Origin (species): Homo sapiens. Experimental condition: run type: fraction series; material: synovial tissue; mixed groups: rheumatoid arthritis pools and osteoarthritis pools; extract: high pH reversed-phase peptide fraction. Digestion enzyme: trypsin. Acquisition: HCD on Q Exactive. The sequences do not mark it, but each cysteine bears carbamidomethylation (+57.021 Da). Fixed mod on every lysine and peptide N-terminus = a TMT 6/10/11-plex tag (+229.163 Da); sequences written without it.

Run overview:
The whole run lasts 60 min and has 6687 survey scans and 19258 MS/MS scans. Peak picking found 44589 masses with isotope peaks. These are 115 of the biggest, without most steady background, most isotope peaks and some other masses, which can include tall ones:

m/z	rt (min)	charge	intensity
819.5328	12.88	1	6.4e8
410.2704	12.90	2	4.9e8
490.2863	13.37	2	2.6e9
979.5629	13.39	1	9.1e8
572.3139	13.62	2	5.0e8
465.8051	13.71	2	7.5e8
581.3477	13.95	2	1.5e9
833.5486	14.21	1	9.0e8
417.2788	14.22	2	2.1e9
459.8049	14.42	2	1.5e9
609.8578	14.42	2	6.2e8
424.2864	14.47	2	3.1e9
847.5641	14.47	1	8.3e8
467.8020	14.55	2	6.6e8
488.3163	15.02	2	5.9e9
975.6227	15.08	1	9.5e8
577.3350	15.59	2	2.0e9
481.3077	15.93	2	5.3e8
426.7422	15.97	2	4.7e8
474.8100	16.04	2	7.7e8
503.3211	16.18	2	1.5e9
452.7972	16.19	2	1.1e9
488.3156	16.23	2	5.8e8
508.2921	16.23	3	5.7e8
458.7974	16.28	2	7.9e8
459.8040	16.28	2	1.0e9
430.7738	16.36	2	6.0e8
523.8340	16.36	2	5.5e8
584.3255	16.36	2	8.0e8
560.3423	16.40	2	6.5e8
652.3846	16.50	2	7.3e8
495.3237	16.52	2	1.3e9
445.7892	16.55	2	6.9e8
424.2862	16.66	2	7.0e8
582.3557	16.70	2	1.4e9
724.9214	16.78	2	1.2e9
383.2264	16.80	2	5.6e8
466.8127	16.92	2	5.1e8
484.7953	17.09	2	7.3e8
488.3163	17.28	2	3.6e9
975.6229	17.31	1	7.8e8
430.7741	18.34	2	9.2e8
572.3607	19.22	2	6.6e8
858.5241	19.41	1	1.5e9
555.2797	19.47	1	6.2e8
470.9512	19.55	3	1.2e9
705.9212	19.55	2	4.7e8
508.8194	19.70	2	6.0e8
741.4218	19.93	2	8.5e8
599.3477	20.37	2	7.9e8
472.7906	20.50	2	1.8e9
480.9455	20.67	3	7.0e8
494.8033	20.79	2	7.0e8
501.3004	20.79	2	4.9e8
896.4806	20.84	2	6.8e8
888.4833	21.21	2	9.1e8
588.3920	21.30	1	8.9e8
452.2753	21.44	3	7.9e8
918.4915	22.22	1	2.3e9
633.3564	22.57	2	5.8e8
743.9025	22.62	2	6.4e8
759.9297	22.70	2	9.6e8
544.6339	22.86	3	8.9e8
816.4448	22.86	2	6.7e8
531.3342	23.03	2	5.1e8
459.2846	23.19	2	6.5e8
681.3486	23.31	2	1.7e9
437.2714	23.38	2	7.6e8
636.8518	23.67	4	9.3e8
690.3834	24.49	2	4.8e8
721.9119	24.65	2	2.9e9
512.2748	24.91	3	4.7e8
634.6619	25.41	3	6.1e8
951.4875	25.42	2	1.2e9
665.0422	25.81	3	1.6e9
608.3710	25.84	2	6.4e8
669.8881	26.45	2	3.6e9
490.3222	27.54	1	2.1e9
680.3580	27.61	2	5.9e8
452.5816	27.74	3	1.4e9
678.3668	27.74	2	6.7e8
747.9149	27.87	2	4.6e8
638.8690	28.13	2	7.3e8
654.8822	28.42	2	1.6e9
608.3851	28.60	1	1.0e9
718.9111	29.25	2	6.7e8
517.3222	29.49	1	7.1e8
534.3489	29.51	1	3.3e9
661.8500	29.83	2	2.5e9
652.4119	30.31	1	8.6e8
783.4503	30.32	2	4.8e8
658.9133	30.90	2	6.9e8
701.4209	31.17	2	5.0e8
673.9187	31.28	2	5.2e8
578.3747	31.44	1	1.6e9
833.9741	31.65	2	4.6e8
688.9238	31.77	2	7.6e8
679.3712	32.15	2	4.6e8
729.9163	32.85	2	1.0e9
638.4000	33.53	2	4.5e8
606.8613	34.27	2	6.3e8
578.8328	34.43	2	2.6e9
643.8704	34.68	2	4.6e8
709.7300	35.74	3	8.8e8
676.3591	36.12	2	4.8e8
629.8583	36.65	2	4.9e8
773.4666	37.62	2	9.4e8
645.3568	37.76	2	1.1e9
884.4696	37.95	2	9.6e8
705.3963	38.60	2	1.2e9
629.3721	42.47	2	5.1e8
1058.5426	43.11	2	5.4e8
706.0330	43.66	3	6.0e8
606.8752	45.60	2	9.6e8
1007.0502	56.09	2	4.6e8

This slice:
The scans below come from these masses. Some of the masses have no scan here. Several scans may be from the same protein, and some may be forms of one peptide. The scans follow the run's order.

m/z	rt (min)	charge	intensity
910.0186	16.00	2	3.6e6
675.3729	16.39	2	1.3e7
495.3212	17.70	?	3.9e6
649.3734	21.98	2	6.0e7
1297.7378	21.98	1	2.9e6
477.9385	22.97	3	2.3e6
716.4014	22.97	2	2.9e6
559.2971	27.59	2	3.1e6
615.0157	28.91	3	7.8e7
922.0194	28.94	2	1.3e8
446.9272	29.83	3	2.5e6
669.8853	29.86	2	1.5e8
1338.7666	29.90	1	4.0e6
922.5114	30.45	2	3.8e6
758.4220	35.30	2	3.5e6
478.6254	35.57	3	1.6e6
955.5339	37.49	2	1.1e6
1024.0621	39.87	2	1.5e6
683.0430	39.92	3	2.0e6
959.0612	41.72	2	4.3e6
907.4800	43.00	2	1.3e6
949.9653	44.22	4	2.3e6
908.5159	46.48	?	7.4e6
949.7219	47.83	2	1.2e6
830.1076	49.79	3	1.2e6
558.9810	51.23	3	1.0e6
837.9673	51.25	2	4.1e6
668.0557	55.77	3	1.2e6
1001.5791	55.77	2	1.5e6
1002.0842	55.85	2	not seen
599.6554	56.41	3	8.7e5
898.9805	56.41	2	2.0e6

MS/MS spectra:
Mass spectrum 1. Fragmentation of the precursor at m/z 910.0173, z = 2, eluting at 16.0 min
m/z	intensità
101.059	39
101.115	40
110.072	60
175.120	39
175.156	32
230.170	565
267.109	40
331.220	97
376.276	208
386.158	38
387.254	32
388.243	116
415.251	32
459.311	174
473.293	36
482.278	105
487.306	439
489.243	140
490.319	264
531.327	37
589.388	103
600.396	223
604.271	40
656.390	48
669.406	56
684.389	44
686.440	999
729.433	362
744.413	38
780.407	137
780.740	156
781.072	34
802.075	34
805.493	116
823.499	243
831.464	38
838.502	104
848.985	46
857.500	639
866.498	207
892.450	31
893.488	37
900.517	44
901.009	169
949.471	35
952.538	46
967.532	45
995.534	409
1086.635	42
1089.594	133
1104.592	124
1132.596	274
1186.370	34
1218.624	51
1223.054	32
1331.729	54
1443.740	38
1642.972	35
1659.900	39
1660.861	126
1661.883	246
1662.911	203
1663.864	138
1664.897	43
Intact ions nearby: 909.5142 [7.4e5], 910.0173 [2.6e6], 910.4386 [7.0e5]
Annotated peaks: H immonium (110.072); intact tag (230.170); int. EH (267.109); b1 (331.220); y1 (376.276); b2 (388.243); a3 (459.311); y2-NH3 (473.293); b3 (487.306); y2 (490.319); y3 (589.388); b4 (600.396); y4-NH3 (669.406); y4 (686.440); b5 (729.433); y11 2+ (744.413); y5 (823.499); a6 (838.502); b6 (866.498); precursor-H2O 2+ (900.517); precursor-NH3 2+ (901.009); y6 (952.538); b7 (995.534); y7 (1089.594); b8 (1132.596); y8 (1218.624); y9 (1331.729)
Interpretation: TGVIEHEHPVNK picked at isotope +1
Confidence in the match: 0.99
Competing matches: n/a

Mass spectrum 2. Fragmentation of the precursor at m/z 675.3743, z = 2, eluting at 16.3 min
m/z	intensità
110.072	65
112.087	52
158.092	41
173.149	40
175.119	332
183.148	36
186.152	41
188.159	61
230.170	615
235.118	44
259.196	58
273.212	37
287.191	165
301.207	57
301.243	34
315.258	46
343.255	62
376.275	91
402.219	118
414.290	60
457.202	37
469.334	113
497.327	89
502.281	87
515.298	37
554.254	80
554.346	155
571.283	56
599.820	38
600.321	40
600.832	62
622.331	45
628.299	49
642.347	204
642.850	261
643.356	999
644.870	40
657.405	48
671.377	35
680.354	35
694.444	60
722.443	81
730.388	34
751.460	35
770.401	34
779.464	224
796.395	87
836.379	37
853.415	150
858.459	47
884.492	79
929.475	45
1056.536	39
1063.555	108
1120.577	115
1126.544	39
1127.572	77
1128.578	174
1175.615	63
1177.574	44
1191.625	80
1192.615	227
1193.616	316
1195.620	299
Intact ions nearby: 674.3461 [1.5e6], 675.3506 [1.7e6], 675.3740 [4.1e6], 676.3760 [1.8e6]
Annotated peaks: R-NH3 immonium (112.087); y1-NH3 (158.092); y1 (175.119); intact tag (230.170); a1 (259.196); b1 (287.191); y4-NH3 (457.202); a3 (469.334); b3 (497.327); y5-NH3 (554.254); b4 (554.346); y5 (571.283); y6 (628.299); a6 (694.444); b6 (722.443); b7 (779.464); y8 (796.395); y9-NH3 (836.379); y9 (853.415); y11 (1063.555); b11 (1175.615)
Interpretation: GPIGPAGPP(ox)GER
Confidence in the match: 0.65
Competing matches: n/a

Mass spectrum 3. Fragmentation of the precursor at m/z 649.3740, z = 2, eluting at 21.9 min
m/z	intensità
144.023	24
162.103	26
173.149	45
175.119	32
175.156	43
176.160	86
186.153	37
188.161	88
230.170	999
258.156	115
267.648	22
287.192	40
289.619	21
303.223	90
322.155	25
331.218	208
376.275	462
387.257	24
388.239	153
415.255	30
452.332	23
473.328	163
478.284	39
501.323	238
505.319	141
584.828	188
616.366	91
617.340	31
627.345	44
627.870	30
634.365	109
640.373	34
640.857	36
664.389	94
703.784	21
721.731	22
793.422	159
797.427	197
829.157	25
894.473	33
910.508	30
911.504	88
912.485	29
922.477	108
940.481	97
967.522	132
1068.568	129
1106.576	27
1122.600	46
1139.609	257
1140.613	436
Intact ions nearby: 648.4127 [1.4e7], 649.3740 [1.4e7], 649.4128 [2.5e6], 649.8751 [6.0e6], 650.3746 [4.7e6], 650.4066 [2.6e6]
Annotated peaks: intact tag (230.170); a1 (303.223); b1 (331.218); y1 (376.275); b2 (388.239); a3 (473.328); b3 (501.323); y2 (505.319); y3-NH3 (617.340); y3 (634.365); precursor-H2O 2+ (640.373); precursor-NH3 2+ (640.857); b4 (664.389); b5 (793.422); y4 (797.427); a6 (894.473); y5 (910.508); b6 (922.477); y6 (967.522)
Interpretation: TGIYEEK
Confidence in the match: 0.99
Competing matches: n/a

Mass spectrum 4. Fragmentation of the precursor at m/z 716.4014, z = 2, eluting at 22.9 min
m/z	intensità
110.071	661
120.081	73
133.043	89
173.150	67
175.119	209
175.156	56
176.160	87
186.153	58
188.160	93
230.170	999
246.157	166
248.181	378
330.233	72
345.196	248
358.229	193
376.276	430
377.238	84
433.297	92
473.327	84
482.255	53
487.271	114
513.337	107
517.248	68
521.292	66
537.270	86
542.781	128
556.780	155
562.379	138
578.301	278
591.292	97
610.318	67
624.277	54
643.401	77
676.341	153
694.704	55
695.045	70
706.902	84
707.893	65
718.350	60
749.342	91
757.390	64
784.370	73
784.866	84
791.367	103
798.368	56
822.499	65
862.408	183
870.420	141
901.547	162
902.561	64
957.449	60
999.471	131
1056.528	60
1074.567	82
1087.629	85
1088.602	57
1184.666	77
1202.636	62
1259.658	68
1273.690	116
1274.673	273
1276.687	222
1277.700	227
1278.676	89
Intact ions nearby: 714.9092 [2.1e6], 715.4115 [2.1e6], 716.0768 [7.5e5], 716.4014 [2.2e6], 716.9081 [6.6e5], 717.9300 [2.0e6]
Annotated peaks: H immonium (110.071); F immonium (120.081); intact tag (230.170); b1 (345.196); y1 (376.276); y2 (433.297); b2 (482.255); b3 (610.318); precursor-NH3 2+ (707.893); b4 (757.390); y5 (822.499); b7 (1056.528)
Interpretation: DHQFLEGK
Confidence in the match: 0.99
Competing matches: n/a

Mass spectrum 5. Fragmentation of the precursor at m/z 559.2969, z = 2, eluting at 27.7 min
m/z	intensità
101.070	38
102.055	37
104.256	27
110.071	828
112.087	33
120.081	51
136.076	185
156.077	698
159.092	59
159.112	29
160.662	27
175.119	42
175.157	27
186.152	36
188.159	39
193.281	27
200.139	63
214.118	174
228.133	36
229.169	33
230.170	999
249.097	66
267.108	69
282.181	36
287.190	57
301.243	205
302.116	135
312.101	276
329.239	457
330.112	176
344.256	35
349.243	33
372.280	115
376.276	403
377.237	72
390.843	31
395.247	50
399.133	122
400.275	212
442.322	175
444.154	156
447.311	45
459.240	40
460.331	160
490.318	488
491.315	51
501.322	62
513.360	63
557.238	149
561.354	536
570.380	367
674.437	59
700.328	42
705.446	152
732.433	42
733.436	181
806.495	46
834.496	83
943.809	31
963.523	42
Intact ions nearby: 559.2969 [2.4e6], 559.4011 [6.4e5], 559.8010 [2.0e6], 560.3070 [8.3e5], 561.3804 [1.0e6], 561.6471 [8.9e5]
Annotated peaks: no assignments
Interpretation: no reliable match

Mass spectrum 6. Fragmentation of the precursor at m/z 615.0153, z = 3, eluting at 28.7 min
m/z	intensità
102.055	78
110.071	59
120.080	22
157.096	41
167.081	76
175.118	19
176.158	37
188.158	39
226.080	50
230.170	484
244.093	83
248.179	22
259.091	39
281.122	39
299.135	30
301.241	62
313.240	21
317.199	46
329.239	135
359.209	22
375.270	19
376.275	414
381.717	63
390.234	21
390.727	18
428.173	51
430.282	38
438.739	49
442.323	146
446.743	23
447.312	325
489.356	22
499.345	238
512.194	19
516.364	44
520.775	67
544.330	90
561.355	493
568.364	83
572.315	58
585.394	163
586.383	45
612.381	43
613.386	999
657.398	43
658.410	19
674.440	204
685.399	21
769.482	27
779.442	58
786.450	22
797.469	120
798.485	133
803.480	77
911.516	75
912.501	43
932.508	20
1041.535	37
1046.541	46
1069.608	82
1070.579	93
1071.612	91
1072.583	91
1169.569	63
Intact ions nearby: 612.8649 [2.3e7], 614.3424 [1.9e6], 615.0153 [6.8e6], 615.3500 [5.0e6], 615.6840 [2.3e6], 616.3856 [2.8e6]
Annotated peaks: E immonium (102.055); int. NE-H2O (226.080); intact tag (230.170); int. NE (244.093); int. EE (259.091); int. NPS-H2O (281.122); int. NPS (299.135); a1 (301.241); b1 (329.239); y1 (376.275); y2-NH3 (430.282); b2 (442.323); y2 (447.312); b3 (499.345); y3-NH3 (544.330); y3 (561.355); a4 (585.394); b4 (613.386); y4 (674.440); y5-NH3 (786.450); b6 (797.469); y5 (803.480); b7 (911.516)
Interpretation: VLGNPSNEELNAK
Confidence in the match: 0.99
Competing matches: n/a

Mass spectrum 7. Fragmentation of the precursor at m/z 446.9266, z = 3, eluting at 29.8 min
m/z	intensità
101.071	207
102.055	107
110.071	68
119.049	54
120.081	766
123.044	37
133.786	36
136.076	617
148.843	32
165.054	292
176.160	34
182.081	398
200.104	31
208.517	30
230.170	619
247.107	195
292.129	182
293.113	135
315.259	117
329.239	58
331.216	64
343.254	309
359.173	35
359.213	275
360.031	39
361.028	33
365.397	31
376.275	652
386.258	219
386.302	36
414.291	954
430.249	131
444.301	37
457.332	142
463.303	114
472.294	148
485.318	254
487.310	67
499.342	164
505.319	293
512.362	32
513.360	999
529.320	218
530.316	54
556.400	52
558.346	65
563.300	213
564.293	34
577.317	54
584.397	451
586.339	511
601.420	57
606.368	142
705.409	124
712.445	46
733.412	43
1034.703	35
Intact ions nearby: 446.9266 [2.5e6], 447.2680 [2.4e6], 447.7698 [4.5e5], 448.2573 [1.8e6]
Annotated peaks: E immonium (102.055); F immonium (120.081); intact tag (230.170); a1 (331.216); b1 (359.213); y1 (376.275); a2 (444.301); b2 (472.294); y2-H2O (487.310); y2 (505.319); b3 (529.320); a4 (558.346); b4 (586.339); y3 (606.368); b5 (733.412)
Interpretation: ELGGFTEK
Confidence in the match: 0.99
Competing matches: n/a

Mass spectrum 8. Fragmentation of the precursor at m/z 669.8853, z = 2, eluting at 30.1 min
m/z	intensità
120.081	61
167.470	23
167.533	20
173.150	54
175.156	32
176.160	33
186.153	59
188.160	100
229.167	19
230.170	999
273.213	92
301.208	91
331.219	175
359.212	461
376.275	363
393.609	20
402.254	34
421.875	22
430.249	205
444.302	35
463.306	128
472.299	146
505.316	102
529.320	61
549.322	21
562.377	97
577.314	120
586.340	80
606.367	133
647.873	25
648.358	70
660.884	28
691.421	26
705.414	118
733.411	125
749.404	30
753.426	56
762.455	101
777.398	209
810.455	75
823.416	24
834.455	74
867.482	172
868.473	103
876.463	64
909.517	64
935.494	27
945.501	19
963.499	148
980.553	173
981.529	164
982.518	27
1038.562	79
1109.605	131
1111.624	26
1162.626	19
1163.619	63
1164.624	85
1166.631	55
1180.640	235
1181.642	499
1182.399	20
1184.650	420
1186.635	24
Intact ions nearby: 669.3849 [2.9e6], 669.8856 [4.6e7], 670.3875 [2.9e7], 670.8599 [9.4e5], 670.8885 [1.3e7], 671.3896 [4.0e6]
Same neutral mass as scan 7, in a different charge state and at about the same time. The peaks in common include that scan's b1, b2, b3, b4, b5, y1, y2 and y3.
Annotated peaks: F immonium (120.081); intact tag (230.170); a1 (331.219); b1 (359.212); y1 (376.275); a2 (444.302); b2 (472.299); y2 (505.316); b3 (529.320); b4 (586.340); y3 (606.367); precursor-H2O 2+ (660.884); a5 (705.414); b5 (733.411); y4 (753.426); y5 (810.455); b6 (834.455); y6 (867.482); b7-H2O (945.501); b7 (963.499); y7 (980.553)
Interpretation: ELGGFTEK
Confidence in the match: 0.99
Competing matches: n/a

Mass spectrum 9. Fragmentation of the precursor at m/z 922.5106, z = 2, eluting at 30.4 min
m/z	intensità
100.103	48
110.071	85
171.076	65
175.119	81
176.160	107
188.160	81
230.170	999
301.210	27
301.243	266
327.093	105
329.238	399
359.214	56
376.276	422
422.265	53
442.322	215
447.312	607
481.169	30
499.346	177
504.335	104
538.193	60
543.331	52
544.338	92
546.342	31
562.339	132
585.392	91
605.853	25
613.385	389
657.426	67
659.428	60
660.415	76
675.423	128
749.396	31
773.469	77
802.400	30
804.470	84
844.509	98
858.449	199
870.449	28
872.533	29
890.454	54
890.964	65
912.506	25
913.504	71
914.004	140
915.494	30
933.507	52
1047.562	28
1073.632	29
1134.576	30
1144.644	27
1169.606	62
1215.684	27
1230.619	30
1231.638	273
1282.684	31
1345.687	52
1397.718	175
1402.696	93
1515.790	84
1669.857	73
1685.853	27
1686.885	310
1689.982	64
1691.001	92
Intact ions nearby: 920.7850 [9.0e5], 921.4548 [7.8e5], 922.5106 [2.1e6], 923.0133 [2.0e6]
Against scan 6, this peptide measures about 0.98 Da heavier. The peaks in common include scan 6's b1, b2, b3, b4, y1 and y2. Shifted by that mass: that scan's y3 to 562.339, y4 to 675.423, y5 to 804.470.
Annotated peaks: intact tag (230.170); a1 (301.243); b1 (329.238); y1 (376.276); b2 (442.322); y2 (447.312); b3 (499.346); y3 (562.339); a4 (585.392); b4 (613.385); y4 (675.423); y12-H2O 2+ (749.396); y5 (804.470); precursor-H2O 2+ (913.504); precursor-NH3 2+ (914.004); y6-H2O (915.494); y6 (933.507); y7 (1047.562); y8 (1134.576); b9 (1169.606); y9 (1231.638); b10 (1282.684); y10 (1345.687); b11 (1397.718); y11 (1402.696); y12 (1515.790)
Interpretation: VLGNPSNEELN(deam)AK
Confidence in the match: 0.99
Competing matches: n/a

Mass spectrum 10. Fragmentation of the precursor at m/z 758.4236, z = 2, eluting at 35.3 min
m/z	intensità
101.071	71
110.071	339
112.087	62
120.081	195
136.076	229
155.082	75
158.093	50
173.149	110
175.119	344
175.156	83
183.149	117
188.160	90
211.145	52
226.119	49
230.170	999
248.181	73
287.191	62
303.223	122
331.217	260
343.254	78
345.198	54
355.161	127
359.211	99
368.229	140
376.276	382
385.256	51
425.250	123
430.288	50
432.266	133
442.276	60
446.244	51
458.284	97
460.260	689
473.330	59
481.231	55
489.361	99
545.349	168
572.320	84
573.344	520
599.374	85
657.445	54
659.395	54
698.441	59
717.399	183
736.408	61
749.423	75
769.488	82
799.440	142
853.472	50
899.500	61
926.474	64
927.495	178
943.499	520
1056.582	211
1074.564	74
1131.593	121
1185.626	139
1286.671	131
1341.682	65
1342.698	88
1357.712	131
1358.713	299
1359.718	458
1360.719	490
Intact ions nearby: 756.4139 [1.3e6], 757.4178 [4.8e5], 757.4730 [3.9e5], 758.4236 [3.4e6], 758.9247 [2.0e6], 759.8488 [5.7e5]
Annotated peaks: Q immonium (101.071); R-NH3 immonium (112.087); F immonium (120.081); int. GP (155.082); y1-NH3 (158.093); y1 (175.119); int. IP-CO (183.149); int. IP (211.145); intact tag (230.170); a1 (303.223); b1 (331.217); int. PEQ (355.161); y3-NH3 (368.229); y3 (385.256); y4-NH3 (425.250); a2 (432.266); y4 (442.276); b2 (460.260); a3 (545.349); y5-NH3 (572.320); b3 (573.344); y6 (717.399); precursor-H2O 2+ (749.423); b5 (799.440); a6 (899.500); y8-NH3 (926.474); b6 (927.495); y8 (943.499); y9 (1056.582); b7 (1074.564); b8 (1131.593); y10 (1185.626)
Interpretation: TEIPEQFGPIR
Confidence in the match: 0.99
Competing matches: n/a

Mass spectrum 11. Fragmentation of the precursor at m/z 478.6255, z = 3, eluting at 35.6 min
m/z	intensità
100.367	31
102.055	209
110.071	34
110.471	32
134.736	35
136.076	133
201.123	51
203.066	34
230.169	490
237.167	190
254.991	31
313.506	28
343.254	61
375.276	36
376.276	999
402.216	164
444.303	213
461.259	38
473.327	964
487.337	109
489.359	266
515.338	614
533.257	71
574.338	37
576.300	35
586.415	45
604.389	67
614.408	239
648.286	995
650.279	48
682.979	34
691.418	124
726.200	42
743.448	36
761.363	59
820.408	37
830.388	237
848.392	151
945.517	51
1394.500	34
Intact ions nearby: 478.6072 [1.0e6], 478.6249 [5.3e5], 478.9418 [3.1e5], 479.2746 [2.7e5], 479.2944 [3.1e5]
Annotated peaks: E immonium (102.055); int. SD (203.066); intact tag (230.169); b1 (343.254); y1 (376.276); b2 (444.303); y2 (489.359); b3 (515.338); a4 (586.415); y3 (604.389); b4 (614.408); y4 (691.418); b5 (743.448); b7 (945.517)
Interpretation: LTAVESDLK
Confidence in the match: 0.99
Competing matches: n/a

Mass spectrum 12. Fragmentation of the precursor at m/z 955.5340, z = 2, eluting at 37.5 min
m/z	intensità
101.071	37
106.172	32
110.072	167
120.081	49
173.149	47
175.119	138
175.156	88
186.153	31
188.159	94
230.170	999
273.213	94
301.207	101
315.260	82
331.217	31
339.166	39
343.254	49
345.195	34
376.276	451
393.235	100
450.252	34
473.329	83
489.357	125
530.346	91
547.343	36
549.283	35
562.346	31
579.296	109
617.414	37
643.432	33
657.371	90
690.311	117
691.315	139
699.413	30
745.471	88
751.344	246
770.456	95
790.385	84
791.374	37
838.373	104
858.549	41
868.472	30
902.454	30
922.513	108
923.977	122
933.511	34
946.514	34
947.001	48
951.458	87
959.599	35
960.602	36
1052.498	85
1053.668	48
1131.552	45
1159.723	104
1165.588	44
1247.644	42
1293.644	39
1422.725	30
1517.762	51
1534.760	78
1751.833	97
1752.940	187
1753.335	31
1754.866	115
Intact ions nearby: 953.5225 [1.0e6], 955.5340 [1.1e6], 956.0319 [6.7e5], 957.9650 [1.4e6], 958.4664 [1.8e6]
Annotated peaks: Q immonium (101.071); intact tag (230.170); y1 (376.276); b1 (393.235); b2 (450.252); y2 (489.357); b3 (579.296); y3 (617.414); y4 (745.471); b5 (751.344); b6 (838.373); y5 (858.549); precursor-H2O 2+ (946.514); b7 (951.458); y6 (959.599); y6 13C (960.602); b8 (1052.498); y8 (1159.723); b9 (1165.588); b10 (1293.644); b12-NH3 (1517.762)
Interpretation: YGEGDSLTLQQLK
Confidence in the match: 0.99
Competing matches: n/a

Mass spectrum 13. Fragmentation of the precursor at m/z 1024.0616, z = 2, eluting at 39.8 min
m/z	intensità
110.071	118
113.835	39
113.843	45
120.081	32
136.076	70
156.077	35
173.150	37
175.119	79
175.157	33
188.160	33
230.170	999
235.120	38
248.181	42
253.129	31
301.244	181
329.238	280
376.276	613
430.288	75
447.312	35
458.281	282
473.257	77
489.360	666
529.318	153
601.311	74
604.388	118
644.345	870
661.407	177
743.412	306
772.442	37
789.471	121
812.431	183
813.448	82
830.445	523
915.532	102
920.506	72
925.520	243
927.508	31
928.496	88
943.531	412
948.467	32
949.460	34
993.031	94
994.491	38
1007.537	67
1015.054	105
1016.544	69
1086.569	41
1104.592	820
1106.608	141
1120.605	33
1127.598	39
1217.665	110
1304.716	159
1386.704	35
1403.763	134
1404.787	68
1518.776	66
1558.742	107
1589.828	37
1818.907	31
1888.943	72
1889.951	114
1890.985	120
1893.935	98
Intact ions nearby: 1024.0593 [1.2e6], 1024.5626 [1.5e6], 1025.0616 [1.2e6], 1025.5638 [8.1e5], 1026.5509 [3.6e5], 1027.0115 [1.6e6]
Annotated peaks: intact tag (230.170); a1 (301.244); b1 (329.238); y1 (376.276); a2 (430.288); b2 (458.281); y2 (489.360); b3 (529.318); y3 (604.388); b4 (644.345); y4 (661.407); b5 (743.412); y5-NH3 (772.442); y5 (789.471); b6-H2O (812.431); b6 (830.445); a7 (915.532); y6 (920.506); b7-H2O (925.520); b7 (943.531); y7 (1007.537); precursor-H2O 2+ (1015.054); y8-H2O (1086.569); y8 (1104.592); y9 (1217.665); y10 (1304.716); b11 (1386.704); y11 (1403.763); b13 (1558.742); y13 (1589.828)
Interpretation: VEADVSLPSMQGDLK
Confidence in the match: 0.99
Competing matches: n/a

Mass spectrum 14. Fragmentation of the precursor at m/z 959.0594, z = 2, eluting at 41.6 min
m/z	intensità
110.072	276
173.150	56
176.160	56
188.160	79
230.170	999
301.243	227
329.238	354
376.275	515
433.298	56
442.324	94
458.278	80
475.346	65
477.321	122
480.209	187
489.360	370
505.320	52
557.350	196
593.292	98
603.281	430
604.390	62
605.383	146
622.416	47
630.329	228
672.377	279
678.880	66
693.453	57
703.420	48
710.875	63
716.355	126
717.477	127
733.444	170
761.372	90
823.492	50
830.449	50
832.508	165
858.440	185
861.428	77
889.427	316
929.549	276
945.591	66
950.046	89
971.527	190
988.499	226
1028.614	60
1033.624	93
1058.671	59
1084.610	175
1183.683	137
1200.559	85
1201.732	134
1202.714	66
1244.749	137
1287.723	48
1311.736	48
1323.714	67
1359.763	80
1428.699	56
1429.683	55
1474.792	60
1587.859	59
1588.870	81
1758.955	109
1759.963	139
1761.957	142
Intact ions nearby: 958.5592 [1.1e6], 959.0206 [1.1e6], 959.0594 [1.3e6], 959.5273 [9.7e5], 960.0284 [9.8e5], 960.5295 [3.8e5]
Annotated peaks: intact tag (230.170); a1 (301.243); b1 (329.238); y1 (376.275); b2 (442.324); y2 (477.321); b3 (557.350); y3 (605.383); b4 (672.377); y4 (733.444); a6 (830.449); y5 (832.508); b6 (858.440); y6 (945.591); precursor-NH3 2+ (950.046); b7 (971.527); y7 (1058.671); b8 (1084.610); b9 (1183.683); y9 (1244.749); b10 (1311.736); y10 (1359.763); y11 (1474.792)
Interpretation: VLDDGELLVQQTK picked at isotope +1
Confidence in the match: 0.90
Competing matches: n/a
Probable second peptide in the scan: VEGDMQVPDLDIK, 2+, precursor 959.03. Ions: b2 (458.278); y2 (489.360); y3 (604.390); b4 (630.329); b5 (761.372); b6 (889.427); y6 (929.549); b7 (988.499); y7 (1028.614); y9 (1287.723)

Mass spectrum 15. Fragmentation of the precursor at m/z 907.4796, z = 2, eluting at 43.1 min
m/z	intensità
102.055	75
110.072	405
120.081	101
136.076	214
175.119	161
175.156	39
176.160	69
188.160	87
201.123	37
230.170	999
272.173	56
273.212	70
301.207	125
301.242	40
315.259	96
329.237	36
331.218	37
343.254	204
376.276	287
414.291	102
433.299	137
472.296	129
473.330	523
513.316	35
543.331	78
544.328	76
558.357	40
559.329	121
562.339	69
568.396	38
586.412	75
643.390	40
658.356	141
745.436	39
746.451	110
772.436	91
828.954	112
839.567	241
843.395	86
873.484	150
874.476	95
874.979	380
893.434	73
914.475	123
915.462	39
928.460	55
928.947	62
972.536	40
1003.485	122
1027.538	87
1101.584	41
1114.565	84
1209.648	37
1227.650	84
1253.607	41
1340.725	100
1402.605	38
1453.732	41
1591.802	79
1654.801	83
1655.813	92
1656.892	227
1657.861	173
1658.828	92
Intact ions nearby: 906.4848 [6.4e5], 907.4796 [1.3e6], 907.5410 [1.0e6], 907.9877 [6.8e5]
Annotated peaks: E immonium (102.055); F immonium (120.081); intact tag (230.170); a1 (273.212); b1 (301.207); y1 (376.276); b2 (414.291); y2 (433.299); b3 (543.331); y3-H2O (544.328); y3 (562.339); b4 (658.356); y5 (746.451); precursor-CH4SO 2+ (874.979); y9-NH3 (1253.607)
Interpretation: ALEDM(ox)FDALEGK picked at isotope +1
Confidence in the match: 0.99
Competing matches: n/a

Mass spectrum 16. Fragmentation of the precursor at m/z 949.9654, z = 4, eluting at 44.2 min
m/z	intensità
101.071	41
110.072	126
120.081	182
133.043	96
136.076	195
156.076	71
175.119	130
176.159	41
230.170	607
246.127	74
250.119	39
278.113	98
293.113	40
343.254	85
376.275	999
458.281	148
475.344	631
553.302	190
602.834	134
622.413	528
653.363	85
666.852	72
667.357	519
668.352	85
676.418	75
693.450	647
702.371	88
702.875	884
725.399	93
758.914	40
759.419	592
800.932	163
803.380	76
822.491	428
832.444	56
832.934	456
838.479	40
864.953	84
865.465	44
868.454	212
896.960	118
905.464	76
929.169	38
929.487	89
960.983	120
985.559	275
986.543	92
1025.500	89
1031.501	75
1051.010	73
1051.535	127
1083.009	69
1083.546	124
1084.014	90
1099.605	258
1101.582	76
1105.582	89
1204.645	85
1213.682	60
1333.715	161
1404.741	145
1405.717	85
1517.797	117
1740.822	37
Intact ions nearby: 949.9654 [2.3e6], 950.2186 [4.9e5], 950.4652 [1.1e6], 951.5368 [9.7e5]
Annotated peaks: Q immonium (101.071); F immonium (120.081); C(cam) immonium (133.043); Y immonium (136.076); intact tag (230.170); int. NY-CO (250.119); int. NY (278.113); int. YE (293.113); y1 (376.275); y2 (475.344); b5 2+ (553.302); b6 2+ (602.834); y3 (622.413); b7 2+ (667.357); y4-NH3 (676.418); y4 (693.450); b8 2+ (702.875); b9 2+ (759.419); y5 (822.491); b10 2+ (832.934); b11 2+ (868.454); b12 2+ (896.960); b13 2+ (960.983); y6 (985.559); b14 2+ (1025.500); y7 (1099.605); b5 (1105.582); b7 (1333.715); b8 (1404.741)
Interpretation: MKEEEVEALM(ox)AGQEDSN(deam)GCINYEAFVK picked at isotope +1
Confidence in the match: 0.80
Competing matches: n/a

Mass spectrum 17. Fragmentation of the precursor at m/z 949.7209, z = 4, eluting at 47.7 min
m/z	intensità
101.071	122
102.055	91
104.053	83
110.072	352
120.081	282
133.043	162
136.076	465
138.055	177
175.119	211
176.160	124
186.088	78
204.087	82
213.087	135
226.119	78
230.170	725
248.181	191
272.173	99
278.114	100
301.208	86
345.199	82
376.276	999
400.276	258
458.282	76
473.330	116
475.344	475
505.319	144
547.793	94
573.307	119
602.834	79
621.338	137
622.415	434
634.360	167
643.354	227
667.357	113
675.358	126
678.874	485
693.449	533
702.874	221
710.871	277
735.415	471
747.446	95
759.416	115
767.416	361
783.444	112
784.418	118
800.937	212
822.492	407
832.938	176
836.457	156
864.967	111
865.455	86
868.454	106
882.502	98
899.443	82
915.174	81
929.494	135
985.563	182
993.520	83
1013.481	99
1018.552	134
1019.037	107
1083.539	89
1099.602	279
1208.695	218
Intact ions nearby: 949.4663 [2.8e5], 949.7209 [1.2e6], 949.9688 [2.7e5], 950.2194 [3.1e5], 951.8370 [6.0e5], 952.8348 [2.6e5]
Annotated peaks: Q immonium (101.071); E immonium (102.055); M immonium (104.053); F immonium (120.081); C(cam) immonium (133.043); Y immonium (136.076); int. GQ (186.088); intact tag (230.170); int. NY (278.114); y1 (376.276); y2 (475.344); y3 (622.415); b7 2+ (675.358); y4 (693.449); b8 2+ (710.871); b9 2+ (767.416); y5 (822.492); b10 2+ (832.938); b11 2+ (868.454); y6 (985.563); y7 (1099.602)
Interpretation: M(ox)KEEEVEALMAGQEDSNGCINYEAFVK picked at isotope +1
Confidence in the match: 0.60
Competing matches: MKEEEVEALM(ox)AGQEDSNGCINYEAFVK picked at isotope +1 (prob. 0.20); M(ox)KEEEVEALMAGQEDSN(deam)GCINYEAFVK (prob. 0.10)

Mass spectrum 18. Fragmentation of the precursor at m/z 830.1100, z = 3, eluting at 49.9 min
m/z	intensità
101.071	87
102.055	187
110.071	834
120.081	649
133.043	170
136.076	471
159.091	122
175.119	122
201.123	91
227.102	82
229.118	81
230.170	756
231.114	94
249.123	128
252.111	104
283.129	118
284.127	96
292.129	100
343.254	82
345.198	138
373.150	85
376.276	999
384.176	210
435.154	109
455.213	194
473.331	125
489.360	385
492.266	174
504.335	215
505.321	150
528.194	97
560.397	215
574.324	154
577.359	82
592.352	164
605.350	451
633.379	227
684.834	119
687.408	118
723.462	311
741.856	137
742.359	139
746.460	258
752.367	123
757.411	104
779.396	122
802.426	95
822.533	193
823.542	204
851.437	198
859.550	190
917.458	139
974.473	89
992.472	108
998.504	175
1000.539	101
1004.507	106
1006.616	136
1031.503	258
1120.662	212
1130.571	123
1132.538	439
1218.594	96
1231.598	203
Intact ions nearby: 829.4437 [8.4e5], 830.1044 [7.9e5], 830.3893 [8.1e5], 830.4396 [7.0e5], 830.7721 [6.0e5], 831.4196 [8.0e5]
Annotated peaks: Q immonium (101.071); E immonium (102.055); H immonium (110.071); F immonium (120.081); int. PE (227.102); intact tag (230.170); int. HN (252.111); int. PEG (284.127); b1 (345.198); y1 (376.276); b2 (492.266); y2 (504.335); int. PEGED (528.194); a3 (577.359); b3 (605.350); y3 (633.379); b10 2+ (684.834); b11 2+ (741.856); b11 2+ 13C (742.359); y4 (746.460); y5 (859.550); y6 (1006.616); y7 (1120.662); b8 (1132.538); b9 (1231.598)
Interpretation: DFLPEGEDVHNFLLEQK
Confidence in the match: 0.99
Competing matches: n/a

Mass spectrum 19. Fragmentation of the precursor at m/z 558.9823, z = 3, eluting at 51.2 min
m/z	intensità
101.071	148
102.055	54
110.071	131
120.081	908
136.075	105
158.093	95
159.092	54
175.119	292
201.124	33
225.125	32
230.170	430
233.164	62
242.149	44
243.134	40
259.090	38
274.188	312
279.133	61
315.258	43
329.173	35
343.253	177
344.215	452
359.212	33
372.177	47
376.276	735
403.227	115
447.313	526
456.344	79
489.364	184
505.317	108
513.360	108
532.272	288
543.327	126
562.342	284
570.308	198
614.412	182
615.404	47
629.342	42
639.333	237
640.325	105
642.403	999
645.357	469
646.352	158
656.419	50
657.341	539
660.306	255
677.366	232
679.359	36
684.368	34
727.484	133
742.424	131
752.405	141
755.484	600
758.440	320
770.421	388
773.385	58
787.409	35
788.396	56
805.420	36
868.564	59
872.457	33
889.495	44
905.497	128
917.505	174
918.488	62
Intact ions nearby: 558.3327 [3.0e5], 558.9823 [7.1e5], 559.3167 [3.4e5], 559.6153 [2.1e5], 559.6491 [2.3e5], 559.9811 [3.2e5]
Annotated peaks: E immonium (102.055); F immonium (120.081); y1-NH3 (158.093); y1 (175.119); int. SL (201.124); int. LE-H2O (225.125); intact tag (230.170); int. LE (243.134); int. EE (259.090); y2 (274.188); b1 (344.215); int. LEE (372.177); y3 (403.227); y4 (532.272); b3 (570.308); a4 (629.342); b4-H2O (639.333); y5 (645.357); b4 (657.341); b5-H2O (752.405); y6 (758.440); b5 (770.421); a6 (889.495); y7 (905.497); b6 (917.505)
Interpretation: NPESLFLLEEVR
Confidence in the match: 0.99
Competing matches: n/a

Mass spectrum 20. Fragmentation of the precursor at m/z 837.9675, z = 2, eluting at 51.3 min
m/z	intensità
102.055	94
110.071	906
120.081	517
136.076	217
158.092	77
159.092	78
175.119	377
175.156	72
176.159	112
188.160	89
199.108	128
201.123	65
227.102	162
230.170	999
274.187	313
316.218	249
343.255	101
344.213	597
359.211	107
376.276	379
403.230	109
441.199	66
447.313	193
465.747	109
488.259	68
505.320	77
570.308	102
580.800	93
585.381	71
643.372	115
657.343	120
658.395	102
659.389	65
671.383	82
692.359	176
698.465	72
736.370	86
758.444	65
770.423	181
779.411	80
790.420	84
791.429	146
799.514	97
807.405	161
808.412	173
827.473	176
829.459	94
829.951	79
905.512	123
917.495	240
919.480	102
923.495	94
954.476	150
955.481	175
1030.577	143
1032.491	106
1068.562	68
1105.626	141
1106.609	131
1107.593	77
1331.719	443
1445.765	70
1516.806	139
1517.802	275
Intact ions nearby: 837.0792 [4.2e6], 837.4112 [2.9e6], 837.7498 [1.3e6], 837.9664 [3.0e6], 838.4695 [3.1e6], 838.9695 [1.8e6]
The same neutral mass as scan 19, in a different charge state and at about the same time. The peaks in common include that scan's b4, b5, b6, y1, y2, y3, y6 and y7.
Annotated peaks: E immonium (102.055); F immonium (120.081); y1-NH3 (158.092); y1 (175.119); intact tag (230.170); y2 (274.187); a1 (316.218); b1 (344.213); y3 (403.230); b3 (570.308); b4 (657.343); y6 (758.444); b5 (770.423); precursor-NH3 2+ (829.459); y7 (905.512); b6 (917.495); b7 (1030.577); y9 (1105.626); y11 (1331.719)
Interpretation: NPESLFLLEEVR
Confidence in the match: 0.99
Competing matches: n/a

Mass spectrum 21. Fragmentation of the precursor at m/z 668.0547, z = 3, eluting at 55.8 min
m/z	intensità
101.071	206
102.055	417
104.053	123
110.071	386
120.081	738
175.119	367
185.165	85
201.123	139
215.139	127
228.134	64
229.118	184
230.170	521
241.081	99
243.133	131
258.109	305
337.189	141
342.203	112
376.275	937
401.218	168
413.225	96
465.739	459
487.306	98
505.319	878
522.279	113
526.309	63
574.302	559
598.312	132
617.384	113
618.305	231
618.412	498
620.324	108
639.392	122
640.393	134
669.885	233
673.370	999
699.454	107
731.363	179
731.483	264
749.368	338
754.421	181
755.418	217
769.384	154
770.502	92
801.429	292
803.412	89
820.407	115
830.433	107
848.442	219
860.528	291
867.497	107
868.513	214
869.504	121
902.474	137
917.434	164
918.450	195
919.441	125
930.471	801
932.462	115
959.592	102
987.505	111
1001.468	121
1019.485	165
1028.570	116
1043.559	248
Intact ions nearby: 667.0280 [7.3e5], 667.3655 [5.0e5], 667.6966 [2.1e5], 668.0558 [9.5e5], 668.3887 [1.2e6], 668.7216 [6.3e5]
Annotated peaks: Q immonium (101.071); E immonium (102.055); intact tag (230.170); int. ELV (342.203); y1 (376.275); y2-H2O (487.306); y2 (505.319); b3 (574.302); b4 (673.370); y4 (731.483); b5 (801.429); y5 (860.528); a6 (902.474); b6 (930.471); y6 (959.592); b7 (1043.559)
Interpretation: ESQVQELVELIEK
Confidence in the match: 0.99
Competing matches: n/a
Probable second peptide in the scan: GLGTDEDTIIDIITHR, 3+, precursor 666.69. Ions: y1 (175.119); y3 (413.225); y4 (526.309); y5 (639.392); y6 (754.421); b7 (917.434)

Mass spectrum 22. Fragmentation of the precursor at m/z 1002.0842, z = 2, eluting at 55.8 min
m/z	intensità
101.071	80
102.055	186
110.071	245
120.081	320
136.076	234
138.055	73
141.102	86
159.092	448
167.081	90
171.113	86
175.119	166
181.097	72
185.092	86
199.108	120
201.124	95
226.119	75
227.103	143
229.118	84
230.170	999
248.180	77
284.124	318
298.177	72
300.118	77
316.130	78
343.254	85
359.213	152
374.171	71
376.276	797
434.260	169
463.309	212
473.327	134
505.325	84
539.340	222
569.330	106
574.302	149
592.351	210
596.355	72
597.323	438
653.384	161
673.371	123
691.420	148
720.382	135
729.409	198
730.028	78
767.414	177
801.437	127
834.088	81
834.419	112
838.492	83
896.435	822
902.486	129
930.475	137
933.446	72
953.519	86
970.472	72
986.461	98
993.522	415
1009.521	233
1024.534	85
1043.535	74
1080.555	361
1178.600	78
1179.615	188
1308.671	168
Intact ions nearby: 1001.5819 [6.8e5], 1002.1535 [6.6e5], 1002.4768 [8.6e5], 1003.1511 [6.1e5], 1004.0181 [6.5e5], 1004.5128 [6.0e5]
Annotated peaks: Q immonium (101.071); E immonium (102.055); intact tag (230.170); b1 (359.213); y1 (376.276); y2 (505.325); b3 (574.302); b4 (673.371); b5 (801.437); b6 (930.475)
Interpretation: ESQVQELVELIEK picked at isotope +1
Confidence in the match: 0.99
Competing matches: n/a

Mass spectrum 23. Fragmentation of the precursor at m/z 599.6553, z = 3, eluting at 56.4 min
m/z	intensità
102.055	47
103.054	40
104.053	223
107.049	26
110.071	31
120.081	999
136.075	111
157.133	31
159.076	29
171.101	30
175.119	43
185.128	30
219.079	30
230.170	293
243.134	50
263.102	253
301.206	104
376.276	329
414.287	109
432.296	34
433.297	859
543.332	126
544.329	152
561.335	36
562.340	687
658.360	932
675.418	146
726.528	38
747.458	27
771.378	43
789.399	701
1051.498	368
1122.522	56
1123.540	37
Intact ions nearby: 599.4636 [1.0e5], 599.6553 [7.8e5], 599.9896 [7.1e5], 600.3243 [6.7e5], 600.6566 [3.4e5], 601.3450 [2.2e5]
Annotated peaks: E immonium (102.055); M immonium (104.053); F immonium (120.081); int. AL-CO (157.133); int. AL (185.128); intact tag (230.170); int. LE (243.134); int. FD (263.102); b1 (301.206); y1 (376.276); b2 (414.287); y2 (433.297); b3 (543.332); y3-H2O (544.329); y3 (562.340); b4 (658.360); y4 (675.418); b5-H2O (771.378); b5 (789.399); b7 (1051.498); b8 (1122.522)
Interpretation: ALEDMFDALEGK
Confidence in the match: 0.99
Competing matches: n/a

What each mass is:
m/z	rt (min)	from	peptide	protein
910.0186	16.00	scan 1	TGVIEHEHPVNK picked at isotope +1	DAB2
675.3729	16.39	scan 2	GPIGPAGPP(ox)GER (uncertain)	COLEC12, if the peptide is right
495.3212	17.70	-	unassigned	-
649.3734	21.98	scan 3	TGIYEEK	CANX
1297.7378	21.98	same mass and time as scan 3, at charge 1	TGIYEEK	CANX
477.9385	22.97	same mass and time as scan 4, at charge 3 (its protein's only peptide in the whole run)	DHQFLEGK	NUDCD1 (rests on one peptide)
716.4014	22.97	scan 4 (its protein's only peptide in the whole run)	DHQFLEGK	NUDCD1 (rests on one peptide)
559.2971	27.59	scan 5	unassigned	-
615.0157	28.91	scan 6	VLGNPSNEELNAK	MYL1
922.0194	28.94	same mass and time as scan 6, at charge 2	VLGNPSNEELNAK	MYL1
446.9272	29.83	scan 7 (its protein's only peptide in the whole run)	ELGGFTEK	TSPO (rests on one peptide)
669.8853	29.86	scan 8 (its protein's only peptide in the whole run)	ELGGFTEK	TSPO (rests on one peptide)
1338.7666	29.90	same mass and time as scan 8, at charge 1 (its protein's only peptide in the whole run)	ELGGFTEK	TSPO (rests on one peptide)
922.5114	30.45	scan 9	VLGNPSNEELN(deam)AK	MYL1
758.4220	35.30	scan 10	TEIPEQFGPIR	EML1
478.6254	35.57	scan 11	LTAVESDLK	COLEC12
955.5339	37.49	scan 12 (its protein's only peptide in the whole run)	YGEGDSLTLQQLK	SLC39A14 (rests on one peptide)
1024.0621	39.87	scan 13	VEADVSLPSMQGDLK	AHNAK2
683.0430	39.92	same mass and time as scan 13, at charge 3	VEADVSLPSMQGDLK	AHNAK2
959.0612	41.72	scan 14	VLDDGELLVQQTK picked at isotope +1	NSF
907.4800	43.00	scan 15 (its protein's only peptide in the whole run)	ALEDM(ox)FDALEGK picked at isotope +1	CPT2 (rests on one peptide)
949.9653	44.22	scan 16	MKEEEVEALM(ox)AGQEDSN(deam)GCINYEAFVK picked at isotope +1 (uncertain)	MYL1, if the peptide is right
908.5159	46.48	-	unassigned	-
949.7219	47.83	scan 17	M(ox)KEEEVEALMAGQEDSNGCINYEAFVK picked at isotope +1 (modification uncertain)	MYL1
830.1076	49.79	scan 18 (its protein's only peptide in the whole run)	DFLPEGEDVHNFLLEQK	EIF4G3 (rests on one peptide)
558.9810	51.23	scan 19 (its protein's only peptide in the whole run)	NPESLFLLEEVR	MYO1F (rests on one peptide)
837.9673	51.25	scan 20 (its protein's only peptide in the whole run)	NPESLFLLEEVR	MYO1F (rests on one peptide)
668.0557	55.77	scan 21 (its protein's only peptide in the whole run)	ESQVQELVELIEK	GIMAP7 (rests on one peptide)
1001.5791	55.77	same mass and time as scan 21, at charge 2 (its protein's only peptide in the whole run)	ESQVQELVELIEK	GIMAP7 (rests on one peptide)
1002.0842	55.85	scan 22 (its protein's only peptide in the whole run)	ESQVQELVELIEK picked at isotope +1	GIMAP7 (rests on one peptide)
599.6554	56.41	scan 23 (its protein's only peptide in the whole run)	ALEDMFDALEGK	CPT2 (rests on one peptide)
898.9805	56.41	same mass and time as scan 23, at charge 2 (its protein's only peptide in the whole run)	ALEDMFDALEGK	CPT2 (rests on one peptide)

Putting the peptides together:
- Scans 6, 9 and 17: 2 peptides of Myosin light chain 1/3, skeletal muscle isoform (MYL1, P05976). These scans cover residues 94-106 and 163-189 of its 194 residues. Scan 16 may belong here too.